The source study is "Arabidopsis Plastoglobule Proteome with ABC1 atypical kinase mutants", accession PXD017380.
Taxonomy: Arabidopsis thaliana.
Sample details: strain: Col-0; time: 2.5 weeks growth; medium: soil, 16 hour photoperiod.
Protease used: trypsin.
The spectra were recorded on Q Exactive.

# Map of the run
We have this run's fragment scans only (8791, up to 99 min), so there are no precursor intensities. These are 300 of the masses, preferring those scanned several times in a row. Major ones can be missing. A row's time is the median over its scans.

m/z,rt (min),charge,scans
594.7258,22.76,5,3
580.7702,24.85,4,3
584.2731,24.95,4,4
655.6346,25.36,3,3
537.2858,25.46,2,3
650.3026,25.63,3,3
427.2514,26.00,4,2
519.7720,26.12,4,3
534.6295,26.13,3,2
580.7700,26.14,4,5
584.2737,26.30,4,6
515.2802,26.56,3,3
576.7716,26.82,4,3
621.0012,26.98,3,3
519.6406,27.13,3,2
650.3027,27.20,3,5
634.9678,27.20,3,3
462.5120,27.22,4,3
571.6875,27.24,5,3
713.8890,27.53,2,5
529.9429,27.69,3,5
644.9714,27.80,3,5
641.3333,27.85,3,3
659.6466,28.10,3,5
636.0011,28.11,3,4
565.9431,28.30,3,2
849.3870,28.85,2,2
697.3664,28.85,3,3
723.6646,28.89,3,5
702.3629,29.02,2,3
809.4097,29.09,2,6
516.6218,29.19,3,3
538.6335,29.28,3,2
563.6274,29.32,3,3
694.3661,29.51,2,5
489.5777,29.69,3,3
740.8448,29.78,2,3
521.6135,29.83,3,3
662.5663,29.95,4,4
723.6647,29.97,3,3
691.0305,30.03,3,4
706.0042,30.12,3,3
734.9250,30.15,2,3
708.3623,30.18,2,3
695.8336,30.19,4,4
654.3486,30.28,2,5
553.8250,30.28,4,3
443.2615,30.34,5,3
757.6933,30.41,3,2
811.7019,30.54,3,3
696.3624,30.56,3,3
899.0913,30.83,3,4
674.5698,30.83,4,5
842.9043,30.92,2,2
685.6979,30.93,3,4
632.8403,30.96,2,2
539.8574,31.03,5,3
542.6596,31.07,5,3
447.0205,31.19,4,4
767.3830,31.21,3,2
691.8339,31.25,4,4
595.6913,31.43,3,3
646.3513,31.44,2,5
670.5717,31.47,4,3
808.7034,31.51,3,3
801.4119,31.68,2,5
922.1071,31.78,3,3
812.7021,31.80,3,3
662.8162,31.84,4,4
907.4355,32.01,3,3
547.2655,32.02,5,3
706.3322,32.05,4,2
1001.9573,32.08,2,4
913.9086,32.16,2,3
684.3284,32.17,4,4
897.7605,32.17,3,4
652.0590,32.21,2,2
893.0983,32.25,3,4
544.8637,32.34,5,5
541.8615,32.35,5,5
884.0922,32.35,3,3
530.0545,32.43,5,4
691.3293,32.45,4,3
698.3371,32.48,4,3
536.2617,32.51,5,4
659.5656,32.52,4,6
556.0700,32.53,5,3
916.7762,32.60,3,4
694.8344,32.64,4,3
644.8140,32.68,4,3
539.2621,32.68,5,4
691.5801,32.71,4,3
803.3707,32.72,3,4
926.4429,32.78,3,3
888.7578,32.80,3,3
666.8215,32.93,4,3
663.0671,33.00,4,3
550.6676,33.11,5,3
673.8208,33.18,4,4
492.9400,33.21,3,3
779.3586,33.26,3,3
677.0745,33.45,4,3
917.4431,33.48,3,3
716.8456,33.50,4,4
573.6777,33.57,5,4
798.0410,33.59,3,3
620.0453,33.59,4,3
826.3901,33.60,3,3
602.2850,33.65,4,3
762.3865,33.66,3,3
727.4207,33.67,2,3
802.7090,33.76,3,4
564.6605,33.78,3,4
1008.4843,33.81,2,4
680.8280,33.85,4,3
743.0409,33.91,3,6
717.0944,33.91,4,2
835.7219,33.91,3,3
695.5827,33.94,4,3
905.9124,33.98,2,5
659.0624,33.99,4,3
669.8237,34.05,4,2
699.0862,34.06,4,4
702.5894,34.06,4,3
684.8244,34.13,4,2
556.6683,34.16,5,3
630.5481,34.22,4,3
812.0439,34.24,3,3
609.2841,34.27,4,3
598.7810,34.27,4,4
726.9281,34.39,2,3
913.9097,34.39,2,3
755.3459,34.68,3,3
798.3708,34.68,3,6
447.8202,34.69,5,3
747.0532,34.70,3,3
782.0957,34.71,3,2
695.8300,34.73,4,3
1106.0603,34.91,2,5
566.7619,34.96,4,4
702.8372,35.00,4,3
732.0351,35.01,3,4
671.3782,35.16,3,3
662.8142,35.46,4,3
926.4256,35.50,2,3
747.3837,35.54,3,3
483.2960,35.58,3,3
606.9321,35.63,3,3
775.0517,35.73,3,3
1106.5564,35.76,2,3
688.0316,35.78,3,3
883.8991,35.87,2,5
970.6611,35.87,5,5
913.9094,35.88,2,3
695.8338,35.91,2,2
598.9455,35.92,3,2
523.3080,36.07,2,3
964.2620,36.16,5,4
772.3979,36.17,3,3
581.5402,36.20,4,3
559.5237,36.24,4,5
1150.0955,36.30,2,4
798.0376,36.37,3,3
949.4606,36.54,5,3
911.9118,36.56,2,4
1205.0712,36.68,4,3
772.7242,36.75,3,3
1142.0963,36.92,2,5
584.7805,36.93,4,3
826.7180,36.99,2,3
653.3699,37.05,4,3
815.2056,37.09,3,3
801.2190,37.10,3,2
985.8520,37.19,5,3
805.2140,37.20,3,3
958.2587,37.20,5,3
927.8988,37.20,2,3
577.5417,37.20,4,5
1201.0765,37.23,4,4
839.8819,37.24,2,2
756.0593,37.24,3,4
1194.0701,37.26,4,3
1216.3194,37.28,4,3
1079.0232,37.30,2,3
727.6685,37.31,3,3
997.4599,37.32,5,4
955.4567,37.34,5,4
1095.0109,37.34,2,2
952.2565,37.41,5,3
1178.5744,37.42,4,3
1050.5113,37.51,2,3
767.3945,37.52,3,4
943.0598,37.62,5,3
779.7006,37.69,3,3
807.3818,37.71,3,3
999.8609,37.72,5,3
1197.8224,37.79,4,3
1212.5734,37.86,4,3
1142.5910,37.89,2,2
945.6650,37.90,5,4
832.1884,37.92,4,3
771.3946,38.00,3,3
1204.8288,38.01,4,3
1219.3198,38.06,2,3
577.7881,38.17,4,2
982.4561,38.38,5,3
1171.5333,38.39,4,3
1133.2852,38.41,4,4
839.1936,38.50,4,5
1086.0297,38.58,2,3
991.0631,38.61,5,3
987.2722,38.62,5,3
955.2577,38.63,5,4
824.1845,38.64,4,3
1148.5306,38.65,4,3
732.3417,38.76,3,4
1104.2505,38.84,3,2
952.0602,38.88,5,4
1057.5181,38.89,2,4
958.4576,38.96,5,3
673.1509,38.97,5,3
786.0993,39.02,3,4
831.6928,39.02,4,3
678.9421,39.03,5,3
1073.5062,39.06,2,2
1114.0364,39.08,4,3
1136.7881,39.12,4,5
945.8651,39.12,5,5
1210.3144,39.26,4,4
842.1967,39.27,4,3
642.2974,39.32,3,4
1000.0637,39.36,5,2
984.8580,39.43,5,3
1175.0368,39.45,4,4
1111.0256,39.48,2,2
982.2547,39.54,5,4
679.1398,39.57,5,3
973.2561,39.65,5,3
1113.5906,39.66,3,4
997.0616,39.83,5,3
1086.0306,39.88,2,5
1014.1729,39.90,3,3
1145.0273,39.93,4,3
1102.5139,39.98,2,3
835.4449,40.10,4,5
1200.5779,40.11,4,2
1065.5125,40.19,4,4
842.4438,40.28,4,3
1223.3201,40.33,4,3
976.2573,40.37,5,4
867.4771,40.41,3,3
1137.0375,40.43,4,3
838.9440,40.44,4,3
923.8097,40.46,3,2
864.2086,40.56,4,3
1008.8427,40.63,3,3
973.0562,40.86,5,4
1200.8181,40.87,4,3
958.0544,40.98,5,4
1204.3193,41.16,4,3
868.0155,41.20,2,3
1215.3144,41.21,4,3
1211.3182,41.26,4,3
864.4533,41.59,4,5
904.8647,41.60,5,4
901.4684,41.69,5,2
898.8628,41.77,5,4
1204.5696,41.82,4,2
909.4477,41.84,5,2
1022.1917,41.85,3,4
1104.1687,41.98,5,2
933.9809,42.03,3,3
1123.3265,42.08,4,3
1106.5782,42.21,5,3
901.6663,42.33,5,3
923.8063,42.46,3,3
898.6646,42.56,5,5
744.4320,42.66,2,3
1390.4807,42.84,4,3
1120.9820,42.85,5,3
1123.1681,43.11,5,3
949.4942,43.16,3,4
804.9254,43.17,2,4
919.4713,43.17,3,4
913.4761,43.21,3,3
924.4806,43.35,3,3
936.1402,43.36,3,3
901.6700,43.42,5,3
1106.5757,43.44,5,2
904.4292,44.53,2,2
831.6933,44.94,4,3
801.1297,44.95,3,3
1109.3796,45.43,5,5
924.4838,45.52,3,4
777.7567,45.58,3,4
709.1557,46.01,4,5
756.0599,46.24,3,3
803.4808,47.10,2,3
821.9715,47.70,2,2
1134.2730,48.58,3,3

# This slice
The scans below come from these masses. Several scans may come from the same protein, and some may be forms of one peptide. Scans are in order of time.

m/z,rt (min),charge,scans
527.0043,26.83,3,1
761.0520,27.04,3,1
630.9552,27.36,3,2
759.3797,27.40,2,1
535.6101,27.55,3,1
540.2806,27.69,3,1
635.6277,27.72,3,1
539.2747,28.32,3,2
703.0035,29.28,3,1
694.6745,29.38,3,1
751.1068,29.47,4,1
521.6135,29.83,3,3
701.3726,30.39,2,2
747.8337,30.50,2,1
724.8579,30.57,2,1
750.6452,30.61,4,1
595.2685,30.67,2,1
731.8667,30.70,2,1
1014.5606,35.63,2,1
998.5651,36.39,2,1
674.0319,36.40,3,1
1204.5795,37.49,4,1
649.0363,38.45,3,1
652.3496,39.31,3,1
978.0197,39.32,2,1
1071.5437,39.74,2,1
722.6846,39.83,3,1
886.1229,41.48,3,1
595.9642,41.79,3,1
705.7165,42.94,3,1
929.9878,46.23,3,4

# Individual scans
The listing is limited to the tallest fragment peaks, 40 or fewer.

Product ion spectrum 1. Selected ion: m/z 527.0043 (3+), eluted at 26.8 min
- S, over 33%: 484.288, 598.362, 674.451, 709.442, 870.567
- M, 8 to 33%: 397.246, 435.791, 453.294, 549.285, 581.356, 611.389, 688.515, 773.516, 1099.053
Labelled peaks:
| m/z | ion |
|---|---|
| 709.442 | b6 |
| 484.288 | b4 |
| 870.567 | y8 |
| 674.451 | y6 |
| 435.791 | y8^2 |
| 773.516 | y7 |
| 397.246 | internal-PVTV |
Proposed peptide: VRVEPKPVTVTIIK (confidence 90%)

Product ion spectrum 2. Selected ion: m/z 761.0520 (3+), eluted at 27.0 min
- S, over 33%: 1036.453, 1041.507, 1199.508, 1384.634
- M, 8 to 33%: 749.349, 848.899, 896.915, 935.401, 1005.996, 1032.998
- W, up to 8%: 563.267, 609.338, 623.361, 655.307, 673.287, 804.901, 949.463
Labelled peaks:
| m/z | ion |
|---|---|
| 1041.507 | y20^2 |
| 1384.634 | y13 |
| 1199.508 | y11 |
| 1036.453 | y10 |
| 1005.996 | y19^2 |
| 935.401 | y9 |
| 1032.998 | y20-NH3^2 |
| 749.349 | y14^2 |
| 848.899 | y16^2 |
| 563.267 | y5 |
| 623.361 | b12^2 |
| 655.307 | y12-H2O^2 |
Proposed peptide: AKANSLAQLGKYTGEGESEEAK (confidence 90%)

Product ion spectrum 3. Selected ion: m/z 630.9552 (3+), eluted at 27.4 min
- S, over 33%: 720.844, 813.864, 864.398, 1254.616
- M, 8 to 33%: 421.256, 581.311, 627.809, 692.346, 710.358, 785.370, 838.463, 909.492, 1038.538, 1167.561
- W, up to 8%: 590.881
Labelled peaks:
| m/z | ion |
|---|---|
| 813.864 | y15^2 |
| 864.398 | y16^2 |
| 1254.616 | y11 |
| 720.844 | y13^2 |
| 627.809 | y11^2 |
| 785.370 | y14^2 |
| 1167.561 | y10 |
| 710.358 | y6 |
| 1038.538 | y9 |
| 909.492 | y8 |
| 581.311 | y5 |
| 692.346 | y6-H2O |
| 838.463 | y7 |
Proposed peptide: YTGEGESEEAKEGMFVK (confidence 99%)

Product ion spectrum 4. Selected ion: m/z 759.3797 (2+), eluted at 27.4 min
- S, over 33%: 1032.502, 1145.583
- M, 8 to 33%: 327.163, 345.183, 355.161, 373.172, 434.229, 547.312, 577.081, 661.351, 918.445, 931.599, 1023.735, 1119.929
Labelled peaks:
| m/z | ion |
|---|---|
| 1032.502 | y9 |
| 1145.583 | y10 |
| 918.445 | y8 |
| 434.229 | y4 |
| 373.172 | b4 |
| 345.183 | y3-H2O |
| 355.161 | b4-H2O |
| 661.351 | y6 |
| 547.312 | y5 |
Proposed peptide: ESGVINEQNLAESK (confidence 45%); alternatively ESGVINEQNIAESK (confidence 45%)

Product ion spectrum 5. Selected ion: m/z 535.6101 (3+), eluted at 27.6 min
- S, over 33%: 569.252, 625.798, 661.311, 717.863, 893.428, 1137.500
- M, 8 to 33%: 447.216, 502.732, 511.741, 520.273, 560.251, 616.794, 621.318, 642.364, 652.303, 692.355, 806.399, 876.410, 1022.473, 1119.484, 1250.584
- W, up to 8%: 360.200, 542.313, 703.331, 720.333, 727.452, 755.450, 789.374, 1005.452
Labelled peaks:
| m/z | ion |
|---|---|
| 1137.500 | y10 |
| 569.252 | y10^2 |
| 625.798 | y11^2 |
| 893.428 | y8 |
| 661.311 | y12^2 |
| 717.863 | y13^2 |
| 1022.473 | y9 |
| 621.318 | y5 |
| 806.399 | y7 |
| 692.355 | y6 |
| 511.741 | y9^2 |
| 1119.484 | y10-H2O |
| 520.273 | y4 |
| 1250.584 | y11 |
| 560.251 | y10-H2O^2 |
| 447.216 | y8^2 |
| 616.794 | y11-H2O^2 |
| 502.732 | y9-H2O^2 |
| 652.303 | y12-H2O^2 |
| 876.410 | y8-NH3 |
| 1005.452 | y9-NH3 |
| 789.374 | y7-NH3 |
Proposed peptide: GILAIDESNATC(+57.02)GKR (confidence 99%)

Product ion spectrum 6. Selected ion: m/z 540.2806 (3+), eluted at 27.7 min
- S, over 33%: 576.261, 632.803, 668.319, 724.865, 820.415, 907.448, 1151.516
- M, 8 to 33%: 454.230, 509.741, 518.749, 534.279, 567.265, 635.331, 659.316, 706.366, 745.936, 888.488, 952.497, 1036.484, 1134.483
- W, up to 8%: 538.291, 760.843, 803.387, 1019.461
Against scan 5, this peptide measures about 14.01 Da heavier. Moved by the same mass: scan 5's y4 to 534.279, y5 to 635.331, y6 to 706.366, y7 to 820.415, y8 to 907.448.
Labelled peaks:
| m/z | ion |
|---|---|
| 1151.516 | y10 |
| 632.803 | y11^2 |
| 576.261 | y10^2 |
| 668.319 | y12^2 |
| 907.448 | y8 |
| 724.865 | y13^2 |
| 820.415 | y7 |
| 635.331 | y5 |
| 1036.484 | y9 |
| 518.749 | y9^2 |
| 706.366 | y6 |
| 1134.483 | y10-NH3 |
| 534.279 | y4 |
| 454.230 | y8^2 |
| 509.741 | y9-H2O^2 |
| 659.316 | y12-H2O^2 |
| 1019.461 | y9-NH3 |
| 803.387 | y7-NH3 |
Proposed peptide: GILAIDESNATC(+57.02)GK(+14.02)R (confidence 80%); alternatively GILAIDESNATC(+57.02)GKR(+14.02) (confidence 5%)

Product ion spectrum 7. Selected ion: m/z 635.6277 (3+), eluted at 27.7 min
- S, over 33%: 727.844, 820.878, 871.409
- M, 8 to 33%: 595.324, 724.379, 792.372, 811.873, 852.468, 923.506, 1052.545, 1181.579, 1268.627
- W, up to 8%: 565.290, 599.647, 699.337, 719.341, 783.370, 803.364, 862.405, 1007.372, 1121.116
Labelled peaks:
| m/z | ion |
|---|---|
| 820.878 | y15^2 |
| 871.409 | y16^2 |
| 727.844 | y13^2 |
| 1268.627 | y11 |
| 923.506 | y8 |
| 724.379 | y6 |
| 1052.545 | y9 |
| 792.372 | y14^2 |
| 811.873 | y15-H2O^2 |
| 1181.579 | y10 |
| 852.468 | y7 |
| 783.370 | y14-H2O^2 |
| 699.337 | y12^2 |
| 862.405 | y16-H2O^2 |
| 719.341 | y13-NH3^2 |
Proposed peptide: YTGEGESEEAKE(+14.02)GMFVK (confidence 40%); alternatively YTGEGESEEAKEGMFVK(+14.02) (confidence 35%); alternatively YTGEGESEEAK(+14.02)EGMFVK (confidence 5%); alternatively another sequence or form (confidence 20%)

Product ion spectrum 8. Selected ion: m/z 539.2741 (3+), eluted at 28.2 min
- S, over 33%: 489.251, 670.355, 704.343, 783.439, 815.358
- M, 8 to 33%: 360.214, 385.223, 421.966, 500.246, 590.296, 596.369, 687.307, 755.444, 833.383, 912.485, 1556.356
Labelled peaks:
| m/z | ion |
|---|---|
| 670.355 | b6 |
| 783.439 | b7 |
| 489.251 | y4 |
| 704.343 | y6 |
| 815.358 | y7-H2O |
| 912.485 | b8 |
| 590.296 | y5 |
| 687.307 | y6-NH3 |
| 500.246 | b4 |
| 385.223 | b3 |
| 755.444 | a7 |
| 833.383 | y7 |
Proposed peptide: RLDS(+27.99)IGLENTEANR (confidence 85%); alternatively another sequence or form (confidence 15%)

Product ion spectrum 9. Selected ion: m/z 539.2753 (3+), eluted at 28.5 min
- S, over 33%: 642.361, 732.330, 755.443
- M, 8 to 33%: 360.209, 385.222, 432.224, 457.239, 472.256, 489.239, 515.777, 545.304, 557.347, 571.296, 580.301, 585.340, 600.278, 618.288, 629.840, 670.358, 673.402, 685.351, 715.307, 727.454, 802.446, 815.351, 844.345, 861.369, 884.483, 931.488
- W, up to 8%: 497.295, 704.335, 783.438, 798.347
Labelled peaks:
| m/z | ion |
|---|---|
| 642.361 | b6 |
| 732.330 | y6 |
| 755.443 | b7 |
| 472.256 | b4 |
| 861.369 | y7 |
| 884.483 | b8 |
| 727.454 | a7 |
| 844.345 | y7-NH3 |
| 489.239 | y4 |
| 600.278 | y5-H2O |
| 618.288 | y5 |
| 585.340 | b5 |
| 385.222 | b3 |
| 715.307 | y6-NH3 |
| 557.347 | a5 |
Proposed peptide: RLDSIGLENT(+27.99)EANR (confidence 90%)

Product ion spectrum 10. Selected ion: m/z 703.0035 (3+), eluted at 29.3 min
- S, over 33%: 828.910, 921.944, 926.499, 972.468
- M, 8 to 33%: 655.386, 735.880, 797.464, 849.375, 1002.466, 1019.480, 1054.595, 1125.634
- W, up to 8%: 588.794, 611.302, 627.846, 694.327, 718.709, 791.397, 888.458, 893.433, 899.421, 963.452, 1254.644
Labelled peaks: none
Proposed peptide: no peptide assigned

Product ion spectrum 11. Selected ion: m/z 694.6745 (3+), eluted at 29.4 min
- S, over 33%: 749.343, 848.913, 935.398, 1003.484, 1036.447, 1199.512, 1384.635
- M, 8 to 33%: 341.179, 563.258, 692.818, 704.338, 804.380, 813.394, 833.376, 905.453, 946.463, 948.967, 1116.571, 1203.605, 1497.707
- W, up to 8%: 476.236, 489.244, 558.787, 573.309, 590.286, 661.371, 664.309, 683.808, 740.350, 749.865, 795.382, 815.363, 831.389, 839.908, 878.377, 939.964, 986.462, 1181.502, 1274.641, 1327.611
Against scan 2, this peptide measures about 199.13 Da lighter. Shared peaks include that scan's y9, y10, y11, y13 and y16^2.
Labelled peaks:
| m/z | ion |
|---|---|
| 848.913 | y16^2 |
| 1199.512 | y11 |
| 935.398 | y9 |
| 1036.447 | y10 |
| 749.343 | y7 |
| 1384.635 | y13 |
| 948.967 | y18^2 |
| 804.380 | y15-H2O^2 |
| 692.818 | y13^2 |
| 905.453 | y17^2 |
| 813.394 | y15^2 |
| 1497.707 | y14 |
| 839.908 | y16-H2O^2 |
| 1327.611 | y12 |
| 878.377 | y8 |
| 939.964 | y18-H2O^2 |
| 664.309 | y12^2 |
| 1181.502 | y11-H2O |
| 740.350 | y14-H2O^2 |
| 795.382 | b16-NH3^2 |
| 683.808 | y13-H2O^2 |
| 476.236 | y4 |
Proposed peptide: ANSLAQLGKYTGEGESEEAK (confidence 99%)
Looks chimeric with: LASIGLENTEANR [z=2] - y4 489.244, y6 704.338, y7 833.376, y8 946.463, y9 1003.484, y10 1116.571, y11 1203.605, y12 1274.641

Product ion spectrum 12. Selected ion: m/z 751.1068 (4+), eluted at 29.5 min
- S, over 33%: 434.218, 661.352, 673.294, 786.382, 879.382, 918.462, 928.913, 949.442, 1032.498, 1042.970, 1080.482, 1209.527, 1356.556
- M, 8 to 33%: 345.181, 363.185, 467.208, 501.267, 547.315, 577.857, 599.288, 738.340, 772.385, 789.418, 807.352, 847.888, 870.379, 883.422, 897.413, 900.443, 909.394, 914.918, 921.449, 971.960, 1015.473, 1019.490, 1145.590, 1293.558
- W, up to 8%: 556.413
Labelled peaks:
| m/z | ion |
|---|---|
| 1032.498 | y9 |
| 928.913 | b16^2 |
| 786.382 | b7 |
| 949.442 | b8 |
| 673.294 | b6 |
| 879.382 | b15^2 |
| 1356.556 | b11 |
| 1209.527 | b10 |
| 661.352 | y6 |
| 918.462 | y8 |
| 434.218 | y4 |
| 1080.482 | b9 |
| 1015.473 | y9-NH3 |
| 807.352 | b13^2 |
| 1145.590 | y10 |
| 345.181 | y3-H2O |
| 870.379 | b15-H2O^2 |
| 547.315 | y5 |
| 789.418 | y7 |
| 921.449 | a8 |
| 363.185 | y3 |
| 900.443 | y8-H2O |
| 772.385 | y7-NH3 |
| 738.340 | b19^3 |
Proposed peptide: TREGNDLYMEM(+15.99)KESGVINEQNLAESK (confidence 50%); alternatively TREGNDLYMEM(+15.99)KESGVINEQNIAESK (confidence 50%)

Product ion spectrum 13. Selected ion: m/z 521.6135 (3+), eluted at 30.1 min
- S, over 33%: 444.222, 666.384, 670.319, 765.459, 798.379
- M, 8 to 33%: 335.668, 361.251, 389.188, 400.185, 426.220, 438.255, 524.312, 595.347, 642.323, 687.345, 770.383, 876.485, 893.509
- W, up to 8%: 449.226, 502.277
Labelled peaks:
| m/z | ion |
|---|---|
| 798.379 | b7 |
| 666.384 | y6 |
| 670.319 | b6 |
| 444.222 | b4 |
| 765.459 | y7 |
| 595.347 | y5 |
| 524.312 | y4 |
| 335.668 | b6^2 |
| 642.323 | a6 |
| 876.485 | y8-NH3 |
| 893.509 | y8 |
| 770.383 | a7 |
| 361.251 | y3 |
| 426.220 | b4-H2O |
| 438.255 | y8-H2O^2 |
| 449.226 | b8^2 |
Proposed peptide: DRATPEQVAAYTLK (confidence 99%)

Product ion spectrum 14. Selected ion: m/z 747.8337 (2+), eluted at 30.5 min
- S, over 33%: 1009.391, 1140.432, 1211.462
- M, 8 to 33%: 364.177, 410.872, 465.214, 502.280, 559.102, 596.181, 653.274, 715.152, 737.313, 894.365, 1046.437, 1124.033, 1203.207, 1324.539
Labelled peaks:
| m/z | ion |
|---|---|
| 1140.432 | y10 |
| 1009.391 | y9 |
| 1211.462 | y11 |
| 1324.539 | y12 |
| 465.214 | y4 |
| 894.365 | y8 |
Proposed peptide: GILAMDES(+27.99)NATC(+57.02)GK (confidence 30%); alternatively another sequence or form (confidence 70%)

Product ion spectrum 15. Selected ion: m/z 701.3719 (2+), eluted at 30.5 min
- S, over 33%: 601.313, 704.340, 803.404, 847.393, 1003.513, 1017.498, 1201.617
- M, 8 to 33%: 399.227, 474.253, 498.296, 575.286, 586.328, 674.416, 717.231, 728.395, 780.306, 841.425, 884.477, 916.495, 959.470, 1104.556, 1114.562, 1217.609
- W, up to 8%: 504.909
Labelled peaks:
| m/z | ion |
|---|---|
| 803.404 | y7 |
| 704.340 | y6 |
| 601.313 | y11^2 |
| 1201.617 | y11 |
| 1003.513 | y9 |
| 1104.556 | y10 |
| 916.495 | y8 |
| 575.286 | y5 |
| 399.227 | b4 |
| 498.296 | internal-PTSLV |
Proposed peptide: SLPTSLVETGQNR (confidence 99%)

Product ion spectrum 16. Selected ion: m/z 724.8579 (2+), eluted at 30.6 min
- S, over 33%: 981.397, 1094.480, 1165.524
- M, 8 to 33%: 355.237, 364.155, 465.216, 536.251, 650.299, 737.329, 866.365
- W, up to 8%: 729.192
Compared with scan 5, the neutral mass is about 156.11 Da lighter. Moved by the same mass: that scan's y5 to 465.216 (y4 here), y6 to 536.251 (y5 here), y7 to 650.299 (y6 here), y8 to 737.329 (y7 here), y9 to 866.365 (y8 here).
Labelled peaks:
| m/z | ion |
|---|---|
| 981.397 | y9 |
| 1094.480 | y10 |
| 1165.524 | y11 |
| 355.237 | b4 |
| 465.216 | y4 |
| 737.329 | y7 |
| 866.365 | y8 |
| 536.251 | y5 |
| 650.299 | y6 |
Proposed peptide: GILAIDESNATC(+57.02)GK (confidence 99%)

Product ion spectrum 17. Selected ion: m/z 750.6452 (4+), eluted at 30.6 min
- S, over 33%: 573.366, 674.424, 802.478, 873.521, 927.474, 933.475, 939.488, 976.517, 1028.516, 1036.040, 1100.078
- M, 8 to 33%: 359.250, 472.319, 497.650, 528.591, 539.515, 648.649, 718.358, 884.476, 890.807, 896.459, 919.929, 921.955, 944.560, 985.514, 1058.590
Labelled peaks:
| m/z | ion |
|---|---|
| 1036.040 | y19^2 |
| 674.424 | y6 |
| 802.478 | y7 |
| 1028.516 | b18^2 |
| 1100.078 | y20^2 |
| 873.521 | y8 |
| 976.517 | y18-H2O^2 |
| 573.366 | y5 |
| 985.514 | y18^2 |
| 884.476 | y17^2 |
| 944.560 | y9 |
| 472.319 | y4 |
| 1058.590 | y10 |
| 896.459 | y24^3 |
| 921.955 | b16^2 |
Proposed peptide: ALQNTC(+57.02)LKTW(+15.99)GGRPENVNAAQTTLLAR (confidence 75%); alternatively another sequence or form (confidence 25%)

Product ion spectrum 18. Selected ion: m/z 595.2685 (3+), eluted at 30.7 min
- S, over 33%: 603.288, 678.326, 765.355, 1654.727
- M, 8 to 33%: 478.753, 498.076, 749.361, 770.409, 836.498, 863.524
Labelled peaks:
| m/z | ion |
|---|---|
| 765.355 | y7 |
| 678.326 | y6 |
| 1654.727 | y15 |
Proposed peptide: EAIWC(+57.02)GSTNSTTE(+14.02)EGK (confidence 15%); alternatively EAIWC(+57.02)GSTNSTTEE(+14.02)GK (confidence 15%); alternatively another sequence or form (confidence 70%)

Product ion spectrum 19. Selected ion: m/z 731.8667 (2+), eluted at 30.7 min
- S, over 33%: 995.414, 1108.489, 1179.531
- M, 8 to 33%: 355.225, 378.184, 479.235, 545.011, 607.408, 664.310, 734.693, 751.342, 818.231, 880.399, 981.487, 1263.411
Relative to scan 16, this peptide measures about 14.02 Da heavier. Shifted by that mass: scan 16's y4 to 479.235, y6 to 664.310, y7 to 751.342, y8 to 880.399, y9 to 995.414.
Labelled peaks:
| m/z | ion |
|---|---|
| 995.414 | y9 |
| 1108.489 | y10 |
| 1179.531 | y11 |
| 479.235 | y4 |
| 378.184 | y3 |
| 751.342 | y7 |
| 880.399 | y8 |
| 664.310 | y6 |
Proposed peptide: GILAIDESNATC(+71.04)GK (confidence 70%); alternatively another sequence or form (confidence 30%)

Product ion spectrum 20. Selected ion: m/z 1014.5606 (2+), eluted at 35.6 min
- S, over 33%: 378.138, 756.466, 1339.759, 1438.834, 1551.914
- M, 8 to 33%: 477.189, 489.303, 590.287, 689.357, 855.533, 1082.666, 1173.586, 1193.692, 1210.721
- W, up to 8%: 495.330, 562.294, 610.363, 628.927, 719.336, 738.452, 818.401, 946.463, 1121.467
Labelled peaks:
| m/z | ion |
|---|---|
| 756.466 | y7 |
| 1339.759 | y12 |
| 378.138 | b3 |
| 1438.834 | y13 |
| 1551.914 | y14 |
| 1082.666 | y10 |
| 590.287 | b5 |
| 1210.721 | y11 |
| 689.357 | b6 |
| 855.533 | y8 |
| 1193.692 | y11-NH3 |
| 489.303 | y4 |
| 1173.586 | b10 |
| 495.330 | internal-PGIKV |
| 610.363 | internal-PGIKVD |
| 818.401 | b7 |
| 738.452 | y7-H2O |
| 946.463 | b8 |
| 562.294 | a5 |
Proposed peptide: M(+31.99)VDVLVEQNIVPGIKVDK (confidence 85%); alternatively another sequence or form (confidence 15%)

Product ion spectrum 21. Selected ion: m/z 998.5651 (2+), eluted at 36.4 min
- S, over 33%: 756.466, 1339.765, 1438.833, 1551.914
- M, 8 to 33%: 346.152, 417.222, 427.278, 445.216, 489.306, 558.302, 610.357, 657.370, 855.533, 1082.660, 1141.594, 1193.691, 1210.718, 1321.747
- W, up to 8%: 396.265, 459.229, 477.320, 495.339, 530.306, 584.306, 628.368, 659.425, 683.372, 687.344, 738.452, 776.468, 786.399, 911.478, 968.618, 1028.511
Relative to scan 20, the neutral mass is about 31.99 Da lighter. Shared peaks include that scan's y4, y7, y8, y10, y11, y12, y13 and y14. Moved by the same mass: scan 20's b5 to 558.302, b6 to 657.370, b10 to 1141.594.
Labelled peaks:
| m/z | ion |
|---|---|
| 756.466 | y7 |
| 1339.765 | y12 |
| 1438.833 | y13 |
| 1551.914 | y14 |
| 855.533 | y8 |
| 1210.718 | y11 |
| 558.302 | b5 |
| 445.216 | b4 |
| 1082.660 | y10 |
| 1193.691 | y11-NH3 |
| 1141.594 | b10 |
| 1321.747 | y12-H2O |
| 489.306 | y4 |
| 657.370 | b6 |
| 610.357 | internal-PGIKVD |
| 968.618 | y9 |
| 396.265 | internal-PGIK |
| 1028.511 | b9 |
| 738.452 | y7-H2O |
| 530.306 | a5 |
| 776.468 | y14^2 |
Proposed peptide: MVDVLVEQNIVPGIKVDK (confidence 99%)

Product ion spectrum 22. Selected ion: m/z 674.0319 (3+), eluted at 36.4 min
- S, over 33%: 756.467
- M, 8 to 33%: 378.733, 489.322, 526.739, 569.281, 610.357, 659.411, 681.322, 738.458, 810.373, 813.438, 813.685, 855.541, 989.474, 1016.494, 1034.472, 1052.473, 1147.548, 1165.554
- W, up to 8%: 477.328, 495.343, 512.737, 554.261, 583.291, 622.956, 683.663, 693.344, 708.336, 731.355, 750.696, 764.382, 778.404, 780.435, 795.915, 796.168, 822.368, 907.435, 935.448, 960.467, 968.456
Labelled peaks:
| m/z | ion |
|---|---|
| 756.467 | y7 |
| 1165.554 | b10 |
| 1052.473 | b9 |
| 1034.472 | b9-H2O |
| 378.733 | y7^2 |
| 1147.548 | b10-H2O |
| 810.373 | b7 |
| 610.357 | internal-PGIKVD |
| 738.458 | y7-H2O |
| 659.411 | y6 |
| 681.322 | b6 |
| 855.541 | y8 |
Proposed peptide: MVDVLVEQNIVPGIKVDK, carrying an aluminium ion in place of three protons (+23.958 Da) at an undetermined site (confidence 40%); alternatively another sequence or form (confidence 60%)

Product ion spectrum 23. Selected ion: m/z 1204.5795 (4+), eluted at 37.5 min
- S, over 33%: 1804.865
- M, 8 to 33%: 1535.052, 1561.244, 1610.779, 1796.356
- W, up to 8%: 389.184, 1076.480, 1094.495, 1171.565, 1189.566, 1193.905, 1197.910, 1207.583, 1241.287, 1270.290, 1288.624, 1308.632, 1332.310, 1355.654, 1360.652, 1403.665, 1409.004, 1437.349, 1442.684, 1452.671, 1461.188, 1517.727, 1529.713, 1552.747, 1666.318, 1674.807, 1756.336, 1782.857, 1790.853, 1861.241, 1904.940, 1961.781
Labelled peaks: none
Proposed peptide: no reliable match

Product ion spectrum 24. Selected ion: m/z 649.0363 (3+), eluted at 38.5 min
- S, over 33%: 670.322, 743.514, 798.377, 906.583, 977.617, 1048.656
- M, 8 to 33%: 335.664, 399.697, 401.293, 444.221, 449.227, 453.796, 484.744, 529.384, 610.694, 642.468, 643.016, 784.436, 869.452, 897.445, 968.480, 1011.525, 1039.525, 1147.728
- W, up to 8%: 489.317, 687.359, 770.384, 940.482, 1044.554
Compared with scan 13, the neutral mass is about 382.27 Da heavier. Shared peaks include scan 13's b4, b6, b6^2, b7 and b8^2. Moved by the same mass: that scan's y3 to 743.514 (y6 here), y4 to 906.583 (y7 here), y5 to 977.617 (y8 here), y6 to 1048.656 (y9 here), y7 to 1147.728 (y10 here).
Labelled peaks:
| m/z | ion |
|---|---|
| 798.377 | b7 |
| 1048.656 | y9 |
| 977.617 | y8 |
| 906.583 | y7 |
| 743.514 | y6 |
| 670.322 | b6 |
| 1039.525 | b10 |
| 444.221 | b4 |
| 1147.728 | y10 |
| 449.227 | b8^2 |
| 399.697 | b7^2 |
| 897.445 | b8 |
| 642.468 | y5 |
| 529.384 | y4 |
| 968.480 | b9 |
| 335.664 | b6^2 |
| 869.452 | a8 |
| 484.744 | b9^2 |
| 453.796 | y7^2 |
| 610.694 | y16^3 |
| 1011.525 | a10 |
| 401.293 | y3 |
| 489.317 | y8^2 |
| 770.384 | a7 |
Proposed peptide: DRATPEQVAAYTLKLLR (confidence 99%)

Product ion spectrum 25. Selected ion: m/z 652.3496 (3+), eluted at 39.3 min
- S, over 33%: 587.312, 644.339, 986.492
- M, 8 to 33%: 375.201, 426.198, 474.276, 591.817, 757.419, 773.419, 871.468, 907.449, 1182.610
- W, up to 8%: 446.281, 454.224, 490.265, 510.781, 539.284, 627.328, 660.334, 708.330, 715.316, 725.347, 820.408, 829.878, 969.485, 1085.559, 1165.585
Labelled peaks:
| m/z | ion |
|---|---|
| 644.339 | y6 |
| 986.492 | y9 |
| 587.312 | y5 |
| 1182.610 | y11 |
| 375.201 | b3 |
| 757.419 | y7 |
| 871.468 | y8 |
| 773.419 | b7 |
| 474.276 | b4 |
| 426.198 | internal-PVDN |
| 591.817 | y11^2 |
| 1085.559 | y10 |
| 539.284 | internal-PVDNL |
| 1165.585 | y11-NH3 |
| 490.265 | y4 |
Proposed peptide: IFNVLGEPVDNLGPVDTR (confidence 99%)

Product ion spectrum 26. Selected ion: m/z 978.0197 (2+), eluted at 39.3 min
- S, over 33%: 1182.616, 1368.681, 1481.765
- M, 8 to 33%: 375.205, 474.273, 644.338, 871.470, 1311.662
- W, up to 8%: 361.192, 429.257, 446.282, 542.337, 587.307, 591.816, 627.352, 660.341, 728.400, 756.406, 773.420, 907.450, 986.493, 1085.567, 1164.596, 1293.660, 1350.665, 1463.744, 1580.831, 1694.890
The same neutral mass as scan 25, at another charge and at about the same time. Shared peaks include that scan's b4, b7, y6, y8, y9, y10, y11 and y11^2.
Labelled peaks:
| m/z | ion |
|---|---|
| 1182.616 | y11 |
| 1368.681 | y13 |
| 1481.765 | y14 |
| 1311.662 | y12 |
| 871.470 | y8 |
| 375.205 | b3 |
| 644.338 | y6 |
| 474.273 | b4 |
| 1580.831 | y15 |
| 986.493 | y9 |
| 1350.665 | y13-H2O |
| 446.282 | a4 |
| 1694.890 | y16 |
| 1164.596 | y11-H2O |
| 756.406 | b7-NH3 |
| 773.420 | b7 |
| 1463.744 | y14-H2O |
| 591.816 | y11^2 |
| 1085.567 | y10 |
| 627.352 | b6-NH3 |
Proposed peptide: IFNVLGEPVDNLGPVDTR (confidence 99%)

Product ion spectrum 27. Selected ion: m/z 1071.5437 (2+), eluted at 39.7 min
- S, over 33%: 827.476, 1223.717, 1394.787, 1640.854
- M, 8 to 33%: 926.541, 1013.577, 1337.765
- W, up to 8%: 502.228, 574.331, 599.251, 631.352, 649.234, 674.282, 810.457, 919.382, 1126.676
Labelled peaks:
| m/z | ion |
|---|---|
| 1223.717 | y13 |
| 827.476 | y9 |
| 1394.787 | y15 |
| 1640.854 | y17 |
| 1337.765 | y14 |
| 1013.577 | y11 |
| 926.541 | y10 |
| 1126.676 | y12 |
| 631.352 | y7 |
| 502.228 | b5 |
| 919.382 | b9 |
| 810.457 | y9-NH3 |
| 599.251 | b6-H2O |
| 574.331 | y6 |
Proposed peptide: GMDVVDMGNPLSVPVGGATLGR (confidence 90%)

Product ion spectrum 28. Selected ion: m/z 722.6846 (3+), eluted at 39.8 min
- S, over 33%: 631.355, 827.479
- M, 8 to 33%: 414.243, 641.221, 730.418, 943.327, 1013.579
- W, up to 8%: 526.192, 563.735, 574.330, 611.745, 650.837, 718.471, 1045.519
Labelled peaks:
| m/z | ion |
|---|---|
| 827.479 | y9 |
| 631.355 | y7 |
| 414.243 | y9^2 |
| 730.418 | y8 |
| 1013.579 | y11 |
| 943.327 | b9 |
| 641.221 | b6 |
| 526.192 | b5 |
| 574.330 | y6 |
Proposed peptide: GMDVVDMGNPLSVPVGGATLGR with an aluminium ion in place of three protons (+23.958 Da) (unlocalised) (confidence 40%); alternatively another sequence or form (confidence 60%)

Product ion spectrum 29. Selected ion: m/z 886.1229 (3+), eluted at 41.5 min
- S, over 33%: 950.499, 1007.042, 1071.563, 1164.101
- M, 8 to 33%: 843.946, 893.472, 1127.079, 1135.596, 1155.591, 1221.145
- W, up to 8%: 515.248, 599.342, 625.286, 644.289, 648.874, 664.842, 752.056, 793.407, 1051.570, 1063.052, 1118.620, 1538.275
Labelled peaks:
| m/z | ion |
|---|---|
| 1164.101 | y20^2 |
| 1071.563 | y18^2 |
| 950.499 | y16^2 |
| 1007.042 | y17^2 |
| 1155.591 | y20-NH3^2 |
| 843.946 | y14^2 |
| 1135.596 | y19^2 |
| 893.472 | y15^2 |
| 1127.079 | y19-NH3^2 |
| 1063.052 | y18-NH3^2 |
| 793.407 | y13^2 |
| 648.874 | y11^2 |
| 644.289 | b6 |
| 599.342 | y10^2 |
| 515.248 | b5 |
Proposed peptide: DTLGQEINVTC(+57.02)EVQQLLGNNRVR (confidence 90%)

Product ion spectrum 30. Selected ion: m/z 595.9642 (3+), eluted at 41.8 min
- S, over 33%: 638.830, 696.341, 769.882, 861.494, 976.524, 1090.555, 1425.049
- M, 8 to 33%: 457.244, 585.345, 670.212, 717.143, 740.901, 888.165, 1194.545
Labelled peaks:
| m/z | ion |
|---|---|
| 1090.555 | y8 |
| 769.882 | y11^2 |
| 696.341 | y10^2 |
| 638.830 | y9^2 |
| 976.524 | y7 |
| 861.494 | y6 |
| 457.244 | y3 |
| 585.345 | y4 |
Proposed peptide: VFFDWNDYLKFYK isolated at M+1 (confidence 99%)

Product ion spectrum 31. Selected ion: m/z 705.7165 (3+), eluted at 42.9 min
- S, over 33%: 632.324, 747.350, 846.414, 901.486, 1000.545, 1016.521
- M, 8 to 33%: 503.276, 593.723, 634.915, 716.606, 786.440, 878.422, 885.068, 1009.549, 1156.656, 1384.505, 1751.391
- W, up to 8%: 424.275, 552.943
Labelled peaks:
| m/z | ion |
|---|---|
| 1016.521 | y9 |
| 747.350 | y6 |
| 846.414 | y7 |
| 1000.545 | b9 |
| 901.486 | b8 |
| 632.324 | y5 |
| 1156.656 | b11 |
| 786.440 | b7 |
| 503.276 | y4 |
Proposed peptide: KFPQVSVDVVGLVDEWAAR (confidence 99%)

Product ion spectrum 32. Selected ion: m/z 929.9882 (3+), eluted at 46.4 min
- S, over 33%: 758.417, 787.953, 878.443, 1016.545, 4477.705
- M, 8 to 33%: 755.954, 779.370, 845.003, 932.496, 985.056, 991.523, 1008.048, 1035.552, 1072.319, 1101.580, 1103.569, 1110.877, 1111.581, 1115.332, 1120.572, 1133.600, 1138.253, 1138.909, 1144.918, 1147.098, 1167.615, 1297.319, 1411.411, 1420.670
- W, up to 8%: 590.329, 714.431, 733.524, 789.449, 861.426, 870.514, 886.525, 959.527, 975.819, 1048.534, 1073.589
Labelled peaks: none
Proposed peptide: no reliable match

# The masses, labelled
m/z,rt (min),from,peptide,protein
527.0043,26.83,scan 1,VRVEPKPVTVTIIK,CER26
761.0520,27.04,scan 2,AKANSLAQLGKYTGEGESEEAK,FBA2 (or a close relative)
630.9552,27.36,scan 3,YTGEGESEEAKEGMFVK,FBA2 (or a close relative)
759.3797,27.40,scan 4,ESGVINEQNLAESK (I or L uncertain),atpB
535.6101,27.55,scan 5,GILAIDESNATC(+57.02)GKR,FBA3
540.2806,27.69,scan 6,GILAIDESNATC(+57.02)GK(+14.02)R (site uncertain),FBA3
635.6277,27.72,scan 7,YTGEGESEEAKE(+14.02)GMFVK (only a guess),"FBA2 (or a close relative), if the peptide is right"
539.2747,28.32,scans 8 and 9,RLDSIGLENT(+27.99)EANR,FBA2
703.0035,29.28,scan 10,unknown,-
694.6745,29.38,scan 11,ANSLAQLGKYTGEGESEEAK,FBA2 (or a close relative)
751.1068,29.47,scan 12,TREGNDLYMEM(+15.99)KESGVINEQNLAESK (I or L uncertain),atpB
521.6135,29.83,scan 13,DRATPEQVAAYTLK,FBA2
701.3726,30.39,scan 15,SLPTSLVETGQNR,ARGAH2
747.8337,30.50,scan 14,GILAMDES(+27.99)NATC(+57.02)GK (only a guess),"FBA2, if the peptide is right"
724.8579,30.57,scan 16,GILAIDESNATC(+57.02)GK,FBA3
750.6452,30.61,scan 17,ALQNTC(+57.02)LKTW(+15.99)GGRPENVNAAQTTLLAR (uncertain),"FBA2, if the peptide is right"
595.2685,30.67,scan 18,EAIWC(+57.02)GSTNSTTE(+14.02)EGK (only a guess),"ARGAH2, if the peptide is right"
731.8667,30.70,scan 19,GILAIDESNATC(+71.04)GK (uncertain),"FBA3, if the peptide is right"
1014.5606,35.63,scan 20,M(+31.99)VDVLVEQNIVPGIKVDK,FBA2 (or a close relative)
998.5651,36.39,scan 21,MVDVLVEQNIVPGIKVDK,FBA2 (or a close relative)
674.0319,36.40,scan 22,"MVDVLVEQNIVPGIKVDK, carrying an aluminium ion in place of three protons (+23.958 Da) at an undetermined site (only a guess)","FBA2 (or a close relative), if the peptide is right"
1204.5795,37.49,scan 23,unknown,-
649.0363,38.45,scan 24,DRATPEQVAAYTLKLLR,FBA2
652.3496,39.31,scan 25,IFNVLGEPVDNLGPVDTR,atpB
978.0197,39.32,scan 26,IFNVLGEPVDNLGPVDTR,atpB
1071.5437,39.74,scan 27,GMDVVDMGNPLSVPVGGATLGR,atpB
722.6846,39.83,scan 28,"GMDVVDMGNPLSVPVGGATLGR plus an aluminium ion in place of three protons (+23.958 Da), site not determined (only a guess)","atpB, if the peptide is right"
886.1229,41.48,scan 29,DTLGQEINVTC(+57.02)EVQQLLGNNRVR,atpB
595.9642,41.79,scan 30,VFFDWNDYLKFYK isolated at M+1,AGT1
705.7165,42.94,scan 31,KFPQVSVDVVGLVDEWAAR,Protein kinase domain-containing protein (A0A384KHA5)
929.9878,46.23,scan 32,unknown,-

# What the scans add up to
- Scans 2, 3, 8, 9, 11, 13, 20, 21 and 24: 7 peptides of Fructose-bisphosphate aldolase 2, chloroplastic (FBA2, Q944G9). These scans cover residues 82-95, 132-149, 279-295 and 367-394 of its 398 residues. 4 of the peptides could also come from a close relative. Scans 7, 14, 17 and 22 may belong here too.
- Scans 4, 12, 25, 26, 27 and 29: 5 peptides of ATP synthase subunit beta, chloroplastic (atpB, P19366). These scans cover residues 53-75, 88-127 and 206-231 of its 498 residues. Scan 28 may belong here too.
- Scans 5, 6 and 16: 2 peptides of Fructose-bisphosphate aldolase 3, chloroplastic (FBA3, Q9ZU52). These scans cover residues 61-75 of its 391 residues. Scan 19 may belong here too.